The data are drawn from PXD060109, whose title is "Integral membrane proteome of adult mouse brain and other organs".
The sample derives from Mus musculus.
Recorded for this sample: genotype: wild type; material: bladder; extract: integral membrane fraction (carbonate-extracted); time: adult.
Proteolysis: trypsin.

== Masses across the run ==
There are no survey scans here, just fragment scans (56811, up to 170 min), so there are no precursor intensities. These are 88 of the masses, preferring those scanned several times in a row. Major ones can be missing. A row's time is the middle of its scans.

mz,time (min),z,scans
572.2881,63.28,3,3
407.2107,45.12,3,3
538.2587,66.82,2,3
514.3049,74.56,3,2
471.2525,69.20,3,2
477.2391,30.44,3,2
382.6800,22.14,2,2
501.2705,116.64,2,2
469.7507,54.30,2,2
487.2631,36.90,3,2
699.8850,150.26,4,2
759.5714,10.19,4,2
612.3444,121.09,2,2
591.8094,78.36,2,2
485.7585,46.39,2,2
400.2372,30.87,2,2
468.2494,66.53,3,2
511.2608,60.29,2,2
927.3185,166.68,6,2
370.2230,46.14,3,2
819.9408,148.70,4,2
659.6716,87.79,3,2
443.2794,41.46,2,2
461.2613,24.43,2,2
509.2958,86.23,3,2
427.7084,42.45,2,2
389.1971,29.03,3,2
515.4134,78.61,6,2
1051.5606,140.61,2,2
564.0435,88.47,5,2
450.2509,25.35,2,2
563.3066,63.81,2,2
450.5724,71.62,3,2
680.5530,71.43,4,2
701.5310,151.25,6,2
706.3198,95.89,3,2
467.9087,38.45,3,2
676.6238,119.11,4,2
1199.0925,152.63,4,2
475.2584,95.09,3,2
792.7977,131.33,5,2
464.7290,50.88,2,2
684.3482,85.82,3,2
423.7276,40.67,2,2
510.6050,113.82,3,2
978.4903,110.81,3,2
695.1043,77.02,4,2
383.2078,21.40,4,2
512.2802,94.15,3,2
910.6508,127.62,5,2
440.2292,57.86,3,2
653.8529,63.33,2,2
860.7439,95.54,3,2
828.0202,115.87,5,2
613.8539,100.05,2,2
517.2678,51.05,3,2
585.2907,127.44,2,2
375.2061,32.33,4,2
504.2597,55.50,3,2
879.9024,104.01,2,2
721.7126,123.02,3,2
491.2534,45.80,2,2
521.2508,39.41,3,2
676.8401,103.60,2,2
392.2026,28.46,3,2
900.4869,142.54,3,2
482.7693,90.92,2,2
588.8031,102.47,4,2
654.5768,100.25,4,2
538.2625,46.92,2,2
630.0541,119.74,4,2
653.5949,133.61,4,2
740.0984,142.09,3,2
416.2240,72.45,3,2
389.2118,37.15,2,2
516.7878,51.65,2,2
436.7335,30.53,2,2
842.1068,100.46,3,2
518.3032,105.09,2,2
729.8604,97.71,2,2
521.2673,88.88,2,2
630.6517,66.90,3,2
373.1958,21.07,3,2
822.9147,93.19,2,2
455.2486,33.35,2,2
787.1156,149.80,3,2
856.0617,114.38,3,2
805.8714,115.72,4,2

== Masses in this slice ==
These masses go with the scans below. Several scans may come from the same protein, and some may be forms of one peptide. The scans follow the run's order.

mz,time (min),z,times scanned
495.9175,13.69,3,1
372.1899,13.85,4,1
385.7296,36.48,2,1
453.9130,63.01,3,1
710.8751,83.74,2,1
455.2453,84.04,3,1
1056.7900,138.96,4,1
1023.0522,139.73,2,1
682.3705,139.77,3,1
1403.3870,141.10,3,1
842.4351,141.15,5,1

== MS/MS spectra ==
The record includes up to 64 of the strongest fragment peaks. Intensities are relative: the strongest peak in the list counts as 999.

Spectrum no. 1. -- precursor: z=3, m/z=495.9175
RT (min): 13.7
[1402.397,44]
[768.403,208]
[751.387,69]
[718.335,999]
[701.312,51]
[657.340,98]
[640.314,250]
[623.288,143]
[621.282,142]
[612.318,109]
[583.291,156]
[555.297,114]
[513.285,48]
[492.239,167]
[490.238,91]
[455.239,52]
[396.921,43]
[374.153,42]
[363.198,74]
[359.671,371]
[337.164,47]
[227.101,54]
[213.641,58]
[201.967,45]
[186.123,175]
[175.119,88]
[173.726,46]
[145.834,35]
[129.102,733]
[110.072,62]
Shortlist:
1) RPGGSQGKPEETSR: very high, 99%
Annotated peaks: {"y1": 175.119, "int(GK)": 186.123, "int(PE)": 227.101, "y6 2+": 359.671, "y3": 363.198, "b5": 455.239, "prec-NH3 3+": 490.238, "y4": 492.239, "a6": 555.297, "b6": 583.291, "a7": 612.318, "y5": 621.282, "b7-NH3": 623.288, "b7": 640.314, "y6-NH3": 701.312, "y6": 718.335, "b8-NH3": 751.387, "b8": 768.403}

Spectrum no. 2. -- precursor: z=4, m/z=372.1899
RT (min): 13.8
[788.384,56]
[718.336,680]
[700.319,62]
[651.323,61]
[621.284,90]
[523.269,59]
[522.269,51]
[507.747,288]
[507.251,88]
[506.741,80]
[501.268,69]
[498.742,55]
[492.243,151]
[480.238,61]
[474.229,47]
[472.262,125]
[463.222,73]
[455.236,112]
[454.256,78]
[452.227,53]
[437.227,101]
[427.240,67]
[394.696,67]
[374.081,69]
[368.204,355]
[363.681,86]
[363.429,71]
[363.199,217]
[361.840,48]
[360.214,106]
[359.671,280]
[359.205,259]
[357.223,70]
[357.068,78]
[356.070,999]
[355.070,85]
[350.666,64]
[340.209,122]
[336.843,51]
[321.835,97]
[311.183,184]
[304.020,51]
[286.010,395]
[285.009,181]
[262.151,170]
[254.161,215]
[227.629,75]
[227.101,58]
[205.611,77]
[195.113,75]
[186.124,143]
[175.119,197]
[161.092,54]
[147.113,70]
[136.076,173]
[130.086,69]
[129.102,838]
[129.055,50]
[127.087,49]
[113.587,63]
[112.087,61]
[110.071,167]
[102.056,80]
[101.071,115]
Same neutral mass as scan 1, in a different charge state and at about the same time. Recurring here: that scan's b5, y1, y3, y4, y5, y6 and y6 2+.
Shortlist:
1) RPGGSQGKPEETSR: very high, 99%
Annotated peaks: {"immonium Q": 101.071, "immonium E": 102.056, "immonium R-NH3": 112.087, "y1": 175.119, "b2": 254.161, "y2": 262.151, "b3": 311.183, "a4": 340.209, "y6-H2O 2+": 350.666, "y6 2+": 359.671, "y3": 363.199, "b4": 368.204, "a5": 427.240, "b5-H2O": 437.227, "y8 2+": 452.227, "b5": 455.236, "y4-H2O": 474.229, "y4": 492.243, "y9-H2O 2+": 507.251, "y9-NH3 2+": 507.747, "y5": 621.284, "y6-H2O": 700.319, "y6": 718.336}

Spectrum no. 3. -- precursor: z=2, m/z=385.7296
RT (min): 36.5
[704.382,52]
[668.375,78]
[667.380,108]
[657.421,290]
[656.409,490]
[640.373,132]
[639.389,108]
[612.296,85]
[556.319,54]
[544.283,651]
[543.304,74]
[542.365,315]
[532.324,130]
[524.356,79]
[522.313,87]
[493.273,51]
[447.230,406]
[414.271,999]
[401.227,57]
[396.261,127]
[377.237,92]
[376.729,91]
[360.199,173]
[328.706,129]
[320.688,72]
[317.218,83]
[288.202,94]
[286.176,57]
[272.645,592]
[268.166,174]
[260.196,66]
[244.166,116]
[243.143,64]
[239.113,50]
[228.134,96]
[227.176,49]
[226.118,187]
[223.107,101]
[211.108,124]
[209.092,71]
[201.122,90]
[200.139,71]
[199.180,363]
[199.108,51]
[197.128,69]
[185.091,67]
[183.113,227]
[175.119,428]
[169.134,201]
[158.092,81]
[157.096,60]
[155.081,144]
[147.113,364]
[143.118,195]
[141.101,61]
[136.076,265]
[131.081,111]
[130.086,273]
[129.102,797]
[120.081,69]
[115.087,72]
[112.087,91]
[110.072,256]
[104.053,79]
Shortlist:
1) LIPSGAGR: low, 60%
Annotated peaks: {"immonium R-NH3": 112.087, "y1-NH3": 158.092, "y1": 175.119, "a2": 199.180, "b2": 227.176, "y6 2+": 272.645, "y4": 360.199, "y5": 447.230, "y6": 544.283}

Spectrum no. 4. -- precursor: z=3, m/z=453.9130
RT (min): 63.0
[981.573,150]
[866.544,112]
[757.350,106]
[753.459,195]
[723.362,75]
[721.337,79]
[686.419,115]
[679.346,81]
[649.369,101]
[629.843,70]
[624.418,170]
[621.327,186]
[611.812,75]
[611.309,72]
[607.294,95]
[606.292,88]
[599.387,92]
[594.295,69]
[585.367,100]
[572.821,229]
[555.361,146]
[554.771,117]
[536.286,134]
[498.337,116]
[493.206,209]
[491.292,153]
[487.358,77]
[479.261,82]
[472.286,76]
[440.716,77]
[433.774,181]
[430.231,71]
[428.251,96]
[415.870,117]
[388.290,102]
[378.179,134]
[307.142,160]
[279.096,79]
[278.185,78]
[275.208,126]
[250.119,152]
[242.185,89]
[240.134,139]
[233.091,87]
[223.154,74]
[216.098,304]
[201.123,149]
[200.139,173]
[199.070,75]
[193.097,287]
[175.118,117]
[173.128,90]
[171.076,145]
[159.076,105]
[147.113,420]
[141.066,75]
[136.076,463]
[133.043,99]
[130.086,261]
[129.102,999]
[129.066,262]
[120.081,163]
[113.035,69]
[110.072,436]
Shortlist:
1) TNYDIEHVIKK: very high, 99%
Annotated peaks: {"immonium H": 110.072, "y1-H2O": 129.102, "y1-NH3": 130.086, "immonium Y": 136.076, "y1": 147.113, "b2-NH3": 199.070, "b2": 216.098, "y2": 275.208, "y3": 388.290, "y7 2+": 433.774, "int(IEHV)": 479.261, "y4": 487.358, "y8 2+": 491.292, "y9 2+": 572.821, "y10-NH3 2+": 621.327, "y5": 624.418, "y10 2+": 629.843, "y6": 753.459, "y7": 866.544, "y8": 981.573}

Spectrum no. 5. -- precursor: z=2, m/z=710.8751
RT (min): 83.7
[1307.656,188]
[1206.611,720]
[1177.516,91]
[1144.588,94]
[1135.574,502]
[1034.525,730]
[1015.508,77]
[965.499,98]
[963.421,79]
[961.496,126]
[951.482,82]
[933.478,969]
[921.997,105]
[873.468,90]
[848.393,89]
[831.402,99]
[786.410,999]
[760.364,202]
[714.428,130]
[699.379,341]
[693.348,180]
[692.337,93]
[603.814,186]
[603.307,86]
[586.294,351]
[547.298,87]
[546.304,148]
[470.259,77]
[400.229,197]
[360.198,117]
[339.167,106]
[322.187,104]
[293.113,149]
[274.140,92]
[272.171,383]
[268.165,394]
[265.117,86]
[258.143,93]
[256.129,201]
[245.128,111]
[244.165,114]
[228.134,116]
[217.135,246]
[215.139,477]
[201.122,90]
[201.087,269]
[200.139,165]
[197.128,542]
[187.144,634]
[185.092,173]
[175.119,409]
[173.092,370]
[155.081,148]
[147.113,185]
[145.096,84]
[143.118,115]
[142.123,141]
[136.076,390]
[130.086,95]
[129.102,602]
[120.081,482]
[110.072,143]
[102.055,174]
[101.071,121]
Shortlist:
1) ITATTFSLE[+57.0215]QPR: high, 90%
Annotated peaks: {"immonium Q": 101.071, "immonium F": 120.081, "int(TA-CO)": 145.096, "int(TA-H2O)": 155.081, "int(TA)": 173.092, "y1": 175.119, "a2": 187.144, "b2-H2O": 197.128, "int(SL)": 201.122, "b2": 215.139, "int(TAT-H2O)": 256.129, "b3-H2O": 268.165, "y2": 272.171, "int(TAT)": 274.140, "y3": 400.229, "b5-H2O": 470.259, "y4": 586.294, "y10 2+": 603.814, "y5": 699.379, "y6": 786.410, "y7": 933.478, "y8": 1034.525, "y9": 1135.574, "y10": 1206.611, "y11": 1307.656}

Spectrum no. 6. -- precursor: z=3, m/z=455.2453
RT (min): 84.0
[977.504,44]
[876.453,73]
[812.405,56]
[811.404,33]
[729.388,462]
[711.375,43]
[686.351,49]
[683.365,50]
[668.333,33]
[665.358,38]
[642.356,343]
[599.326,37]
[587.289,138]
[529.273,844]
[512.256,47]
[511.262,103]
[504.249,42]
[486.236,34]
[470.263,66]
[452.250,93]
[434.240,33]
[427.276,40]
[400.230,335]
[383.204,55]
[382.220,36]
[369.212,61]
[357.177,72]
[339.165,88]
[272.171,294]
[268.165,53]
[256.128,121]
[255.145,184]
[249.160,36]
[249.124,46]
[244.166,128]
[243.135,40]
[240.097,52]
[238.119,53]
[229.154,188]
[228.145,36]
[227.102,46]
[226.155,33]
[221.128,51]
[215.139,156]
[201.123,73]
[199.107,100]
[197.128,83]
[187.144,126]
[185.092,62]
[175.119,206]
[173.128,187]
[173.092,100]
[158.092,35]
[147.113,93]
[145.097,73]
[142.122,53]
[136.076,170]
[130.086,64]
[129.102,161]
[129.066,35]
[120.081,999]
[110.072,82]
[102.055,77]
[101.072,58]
Against scan 5, the neutral mass is about 57.02 Da lighter. Recurring here: scan 5's b2, y1, y2 and y3. Shifted by that mass: scan 5's y4 to 529.273, y5 to 642.356, y6 to 729.388, y7 to 876.453, y8 to 977.504.
Shortlist:
1) ITATTFSLEQPR: very high, 99%
Annotated peaks: {"immonium Q": 101.072, "immonium E": 102.055, "immonium F": 120.081, "int(TA-CO)": 145.097, "y1-NH3": 158.092, "int(TA)": 173.092, "int(SL-CO)": 173.128, "y1": 175.119, "a2": 187.144, "b2-H2O": 197.128, "int(SL)": 201.123, "b2": 215.139, "int(TF-CO)": 221.128, "int(LE)": 243.135, "int(TF)": 249.124, "y2-NH3": 255.145, "b3-H2O": 268.165, "y2": 272.171, "b4-H2O": 369.212, "y3-H2O": 382.220, "y3-NH3": 383.204, "y3": 400.230, "b5-H2O": 470.263, "y4-H2O": 511.262, "y4": 529.273, "y5": 642.356, "y6-H2O": 711.375, "y6": 729.388, "y7": 876.453, "y8": 977.504}

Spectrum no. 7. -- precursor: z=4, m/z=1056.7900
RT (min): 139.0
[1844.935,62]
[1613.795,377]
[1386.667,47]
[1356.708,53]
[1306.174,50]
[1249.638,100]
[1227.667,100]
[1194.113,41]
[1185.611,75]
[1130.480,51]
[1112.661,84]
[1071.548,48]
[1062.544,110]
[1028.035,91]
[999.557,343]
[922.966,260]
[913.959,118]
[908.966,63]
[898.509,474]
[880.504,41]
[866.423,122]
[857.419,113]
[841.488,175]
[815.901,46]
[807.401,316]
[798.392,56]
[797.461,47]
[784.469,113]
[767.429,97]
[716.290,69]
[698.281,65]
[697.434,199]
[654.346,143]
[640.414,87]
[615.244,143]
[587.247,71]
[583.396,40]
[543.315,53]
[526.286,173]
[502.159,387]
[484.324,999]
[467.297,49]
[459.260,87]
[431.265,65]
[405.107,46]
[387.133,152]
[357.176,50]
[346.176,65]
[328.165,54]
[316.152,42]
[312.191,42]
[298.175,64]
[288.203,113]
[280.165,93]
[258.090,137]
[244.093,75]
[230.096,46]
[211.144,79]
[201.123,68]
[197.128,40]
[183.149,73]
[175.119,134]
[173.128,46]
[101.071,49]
Shortlist:
1) IPTFPQLLTDGHYM[+15.9949]TLPLSLDQLPC[+57.0215]EDLTGGSGGVPVLR: very high, 99%
Annotated peaks: {"immonium Q": 101.071, "int(LS-CO)": 173.128, "y1": 175.119, "a2": 183.149, "int(VP)": 197.128, "int(LS)": 201.123, "b2": 211.144, "int(PC[+57.0215]-CO)": 230.096, "int(DQ)": 244.093, "int(PC[+57.0215])": 258.090, "int(PLS-H2O)": 280.165, "y2": 288.203, "int(PLS)": 298.175, "b3": 312.191, "int(SLD)": 316.152, "int(PTF-H2O)": 328.165, "int(PTF)": 346.176, "int(LDQ)": 357.176, "int(PC[+57.0215]E)": 387.133, "int(C[+57.0215]ED)": 405.107, "a4": 431.265, "b4": 459.260, "y4-NH3": 467.297, "y4": 484.324, "int(PC[+57.0215]ED)": 502.159, "int(PLSLD)": 526.286, "y5": 583.396, "int(PC[+57.0215]EDL)": 615.244, "y6": 640.414, "int(PLSLDQ)": 654.346, "y7": 697.434, "int(PC[+57.0215]EDLT)": 716.290, "y8": 784.469, "b7": 797.461, "y16-H2O 2+": 798.392, "y16 2+": 807.401, "b14 2+": 815.901, "y9": 841.488, "b15-H2O 2+": 857.419, "b15 2+": 866.423, "y10-H2O": 880.504, "y10": 898.509, "b16-H2O 2+": 913.959, "b16 2+": 922.966, "y11": 999.557, "b18 2+": 1028.035, "b19-H2O 2+": 1062.544, "b19 2+": 1071.548, "b21 2+": 1185.611, "y13": 1227.667, "b22 2+": 1249.638, "b23 2+": 1306.174, "y14": 1356.708, "y16": 1613.795, "b16": 1844.935}

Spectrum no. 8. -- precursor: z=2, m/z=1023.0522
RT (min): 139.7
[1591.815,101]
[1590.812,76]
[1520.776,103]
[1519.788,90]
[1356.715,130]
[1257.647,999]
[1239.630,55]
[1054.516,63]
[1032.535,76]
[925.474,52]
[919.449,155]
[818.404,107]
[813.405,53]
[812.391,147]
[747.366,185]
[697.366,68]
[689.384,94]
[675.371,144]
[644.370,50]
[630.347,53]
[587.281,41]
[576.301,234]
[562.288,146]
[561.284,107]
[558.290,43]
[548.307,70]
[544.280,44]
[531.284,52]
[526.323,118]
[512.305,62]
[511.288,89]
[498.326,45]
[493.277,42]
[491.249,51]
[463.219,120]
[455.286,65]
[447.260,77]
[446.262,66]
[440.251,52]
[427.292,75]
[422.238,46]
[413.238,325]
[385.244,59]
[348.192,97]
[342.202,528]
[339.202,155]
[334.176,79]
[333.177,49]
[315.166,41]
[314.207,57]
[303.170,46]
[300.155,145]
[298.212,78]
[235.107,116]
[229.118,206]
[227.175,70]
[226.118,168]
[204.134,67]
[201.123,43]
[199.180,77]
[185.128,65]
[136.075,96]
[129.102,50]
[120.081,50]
Shortlist:
1) LDLIAYVPQITAWDLEGK: very high, 99%
Annotated peaks: {"y1-H2O": 129.102, "immonium Y": 136.075, "int(IA)": 185.128, "int(LI-CO)": 199.180, "a2": 201.123, "y2": 204.134, "int(PQ)": 226.118, "int(LI)": 227.175, "b2": 229.118, "int(AY)": 235.107, "int(LIA)": 298.212, "int(LEG)": 300.155, "a3": 314.207, "y3-H2O": 315.166, "y3": 333.177, "int(AYV)": 334.176, "int(PQI)": 339.202, "b3": 342.202, "int(IAY)": 348.192, "int(DLIA)": 413.238, "a4": 427.292, "int(PQIT)": 440.251, "y4": 446.262, "int(IAYV)": 447.260, "b4": 455.286, "a5": 498.326, "int(PQITA)": 511.288, "b5": 526.323, "y5": 561.284, "b6": 689.384, "int(PQITAW)": 697.366, "y6": 747.366, "y7": 818.404, "y8": 919.449, "y9": 1032.535, "y11-H2O": 1239.630, "y11": 1257.647, "y12": 1356.715, "y13": 1519.788, "y14": 1590.812, "y14 isotope": 1591.815}

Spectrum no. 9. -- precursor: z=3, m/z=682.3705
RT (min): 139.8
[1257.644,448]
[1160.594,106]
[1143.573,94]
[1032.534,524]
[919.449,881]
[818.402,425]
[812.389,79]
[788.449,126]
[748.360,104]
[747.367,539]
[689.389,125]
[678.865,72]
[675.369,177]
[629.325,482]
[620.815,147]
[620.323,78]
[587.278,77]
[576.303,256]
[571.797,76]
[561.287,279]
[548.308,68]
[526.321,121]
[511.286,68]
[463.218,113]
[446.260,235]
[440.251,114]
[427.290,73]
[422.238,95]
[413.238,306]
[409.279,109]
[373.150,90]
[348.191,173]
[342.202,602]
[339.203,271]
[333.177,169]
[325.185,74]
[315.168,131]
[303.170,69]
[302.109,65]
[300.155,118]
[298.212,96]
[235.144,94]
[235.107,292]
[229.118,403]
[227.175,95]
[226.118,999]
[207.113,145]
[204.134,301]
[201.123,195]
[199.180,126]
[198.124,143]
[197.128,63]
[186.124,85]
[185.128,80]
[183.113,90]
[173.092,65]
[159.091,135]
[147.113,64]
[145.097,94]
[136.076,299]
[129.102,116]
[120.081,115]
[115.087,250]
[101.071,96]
The same neutral mass as scan 8, at another charge and at about the same time. Shared peaks include that scan's y3, y4, y5, y6, y7, y8, y9 and y11.
Shortlist:
1) LDLIAYVPQITAWDLEGK: very high, 99%
Annotated peaks: {"immonium Q": 101.071, "y1-H2O": 129.102, "immonium Y": 136.076, "int(TA-CO)": 145.097, "y1": 147.113, "immonium W": 159.091, "int(TA)": 173.092, "int(IA)": 185.128, "y2-H2O": 186.124, "int(VP)": 197.128, "int(PQ-CO)": 198.124, "int(LI-CO)": 199.180, "a2": 201.123, "y2": 204.134, "int(AY-CO)": 207.113, "int(PQ)": 226.118, "int(LI)": 227.175, "b2": 229.118, "int(AY)": 235.107, "int(LIA)": 298.212, "int(LEG)": 300.155, "y3-H2O": 315.168, "int(VPQ)": 325.185, "y3": 333.177, "int(PQI)": 339.203, "b3": 342.202, "int(IAY)": 348.191, "int(AWD)": 373.150, "int(DLIA)": 413.238, "int(PQIT)": 440.251, "y4": 446.260, "int(PQITA)": 511.286, "b5": 526.321, "y5": 561.287, "y10-H2O 2+": 571.797, "y11-H2O 2+": 620.323, "y11-NH3 2+": 620.815, "y11 2+": 629.325, "y12 2+": 678.865, "b6": 689.389, "y6": 747.367, "b7": 788.449, "y7": 818.402, "y8": 919.449, "y9": 1032.534, "y10-NH3": 1143.573, "y10": 1160.594, "y11": 1257.644}

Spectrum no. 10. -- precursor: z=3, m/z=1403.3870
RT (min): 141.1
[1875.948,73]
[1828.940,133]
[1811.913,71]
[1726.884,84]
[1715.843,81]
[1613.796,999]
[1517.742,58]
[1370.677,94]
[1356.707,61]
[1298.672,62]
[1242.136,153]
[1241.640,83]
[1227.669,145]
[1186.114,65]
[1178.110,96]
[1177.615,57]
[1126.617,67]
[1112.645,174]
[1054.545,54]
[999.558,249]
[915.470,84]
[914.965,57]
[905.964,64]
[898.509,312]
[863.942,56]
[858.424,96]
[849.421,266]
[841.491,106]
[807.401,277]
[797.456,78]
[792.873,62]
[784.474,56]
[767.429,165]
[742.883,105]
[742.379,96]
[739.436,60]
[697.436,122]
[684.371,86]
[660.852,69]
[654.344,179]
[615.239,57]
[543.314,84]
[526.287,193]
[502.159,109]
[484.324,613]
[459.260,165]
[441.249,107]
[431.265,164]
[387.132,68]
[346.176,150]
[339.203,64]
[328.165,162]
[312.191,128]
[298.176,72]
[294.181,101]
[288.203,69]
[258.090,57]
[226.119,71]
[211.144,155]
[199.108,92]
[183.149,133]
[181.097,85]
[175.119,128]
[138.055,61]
Against scan 7, the neutral mass is about 15.99 Da lighter. Shared peaks include scan 7's y8, y9, y10, y11, y13, y14, y16 and y16 2+. Shifted by that mass, divided by the ion's charge: scan 7's b15 2+ to 858.424, b16 to 1828.940, b16 2+ to 914.965, b21 2+ to 1177.615, b22 2+ to 1241.640.
Shortlist:
1) IPTFPQLLTDGHYMTLPLSLDQLPC[+57.0215]EDLTGGSGGVPVLR: very high, 99%
Annotated peaks: {"y1": 175.119, "int(PT-H2O)": 181.097, "a2": 183.149, "int(PT)": 199.108, "b2": 211.144, "int(PQ)": 226.119, "int(PC[+57.0215])": 258.090, "y2": 288.203, "b3-H2O": 294.181, "int(PLS)": 298.176, "b3": 312.191, "int(PTF-H2O)": 328.165, "int(PQL)": 339.203, "int(PTF)": 346.176, "int(PC[+57.0215]E)": 387.132, "a4": 431.265, "b4-H2O": 441.249, "b4": 459.260, "y4": 484.324, "int(PC[+57.0215]ED)": 502.159, "int(PLSLD)": 526.287, "int(PLSLDQ)": 654.344, "b12 2+": 660.852, "b6": 684.371, "y7": 697.436, "b13 2+": 742.379, "b13 2+ isotope": 742.883, "y8": 784.474, "b7": 797.456, "y16 2+": 807.401, "y9": 841.491, "b15-H2O 2+": 849.421, "b15 2+": 858.424, "y17 2+": 863.942, "y10": 898.509, "b16-H2O 2+": 905.964, "b16 2+": 914.965, "b16 2+ isotope": 915.470, "y11": 999.558, "b19-H2O 2+": 1054.545, "y12": 1112.645, "b10": 1126.617, "b21 2+": 1177.615, "b21 2+ isotope": 1178.110, "y13": 1227.669, "b22 2+": 1241.640, "b22 2+ isotope": 1242.136, "y14": 1356.707, "y16": 1613.796, "b15": 1715.843, "y17": 1726.884, "b16-NH3": 1811.913, "b16": 1828.940}

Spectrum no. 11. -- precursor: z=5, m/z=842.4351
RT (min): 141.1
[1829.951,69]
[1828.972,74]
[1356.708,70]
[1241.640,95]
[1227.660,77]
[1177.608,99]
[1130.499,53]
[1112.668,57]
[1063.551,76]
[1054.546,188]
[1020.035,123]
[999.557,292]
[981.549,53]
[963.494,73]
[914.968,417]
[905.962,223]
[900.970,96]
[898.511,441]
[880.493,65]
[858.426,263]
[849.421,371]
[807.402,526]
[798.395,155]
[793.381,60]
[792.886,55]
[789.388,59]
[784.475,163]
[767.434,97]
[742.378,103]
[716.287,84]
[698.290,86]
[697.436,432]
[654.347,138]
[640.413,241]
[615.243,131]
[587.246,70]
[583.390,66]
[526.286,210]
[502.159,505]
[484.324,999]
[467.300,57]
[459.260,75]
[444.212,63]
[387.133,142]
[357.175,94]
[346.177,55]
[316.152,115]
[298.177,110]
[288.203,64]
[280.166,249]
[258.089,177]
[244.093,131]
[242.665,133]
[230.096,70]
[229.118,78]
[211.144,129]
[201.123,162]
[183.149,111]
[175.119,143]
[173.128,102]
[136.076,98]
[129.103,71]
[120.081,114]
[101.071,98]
The same neutral mass as scan 10, in a different charge state and at about the same time. The peaks in common include scan 10's y2, y4, y7, y10, y11, y13, y14 and y16 2+.
Shortlist:
1) IPTFPQLLTDGHYMTLPLSLDQLPC[+57.0215]EDLTGGSGGVPVLR: very high, 99%
Annotated peaks: {"immonium Q": 101.071, "immonium F": 120.081, "immonium Y": 136.076, "int(LS-CO)": 173.128, "y1": 175.119, "a2": 183.149, "int(LS)": 201.123, "b2": 211.144, "int(LD)": 229.118, "int(PC[+57.0215]-CO)": 230.096, "y4 2+": 242.665, "int(DQ)": 244.093, "int(PC[+57.0215])": 258.089, "int(PLS-H2O)": 280.166, "y2": 288.203, "int(PLS)": 298.177, "int(SLD)": 316.152, "int(PTF)": 346.177, "int(LDQ)": 357.175, "int(PC[+57.0215]E)": 387.133, "int(SLDQ)": 444.212, "b4": 459.260, "y4-NH3": 467.300, "y4": 484.324, "int(PC[+57.0215]ED)": 502.159, "int(PLSLD)": 526.286, "y5": 583.390, "int(PC[+57.0215]EDL)": 615.243, "y6": 640.413, "int(PLSLDQ)": 654.347, "y7": 697.436, "int(PC[+57.0215]EDLT)": 716.287, "b13 2+": 742.378, "y8-NH3": 767.434, "y16-H2O 2+": 798.395, "y16 2+": 807.402, "b15-H2O 2+": 849.421, "b15 2+": 858.426, "y10-H2O": 880.493, "y10": 898.511, "b16-H2O 2+": 905.962, "b16 2+": 914.968, "b17 2+": 963.494, "y11-H2O": 981.549, "y11": 999.557, "b18 2+": 1020.035, "b19-H2O 2+": 1054.546, "b19 2+": 1063.551, "b21 2+": 1177.608, "y13": 1227.660, "b22 2+": 1241.640, "y14": 1356.708}

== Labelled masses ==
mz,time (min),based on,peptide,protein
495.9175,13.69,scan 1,RPGGSQGKPEETSR,Tmem143
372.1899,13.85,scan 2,RPGGSQGKPEETSR,Tmem143
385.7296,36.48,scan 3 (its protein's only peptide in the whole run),LIPSGAGR (uncertain),"Rabac1, if the peptide is right (rests on one peptide)"
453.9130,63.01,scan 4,TNYDIEHVIKK,Anxa6
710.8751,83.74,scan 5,ITATTFSLE[+57.0215]QPR,Upk3b
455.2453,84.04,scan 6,ITATTFSLEQPR,Upk3b
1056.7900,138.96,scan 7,IPTFPQLLTDGHYM[+15.9949]TLPLSLDQLPC[+57.0215]EDLTGGSGGVPVLR,a variant or close relative of Upk3b
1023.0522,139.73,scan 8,LDLIAYVPQITAWDLEGK,Upk3b
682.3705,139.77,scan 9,LDLIAYVPQITAWDLEGK,Upk3b
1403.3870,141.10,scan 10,IPTFPQLLTDGHYMTLPLSLDQLPC[+57.0215]EDLTGGSGGVPVLR,a variant or close relative of Upk3b
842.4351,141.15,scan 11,IPTFPQLLTDGHYMTLPLSLDQLPC[+57.0215]EDLTGGSGGVPVLR,a variant or close relative of Upk3b

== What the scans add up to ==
- Scans 5, 6, 7, 8, 9, 10 and 11: 3 peptides of Uroplakin-3b (Upk3b, Q80YF6) or of its close relatives.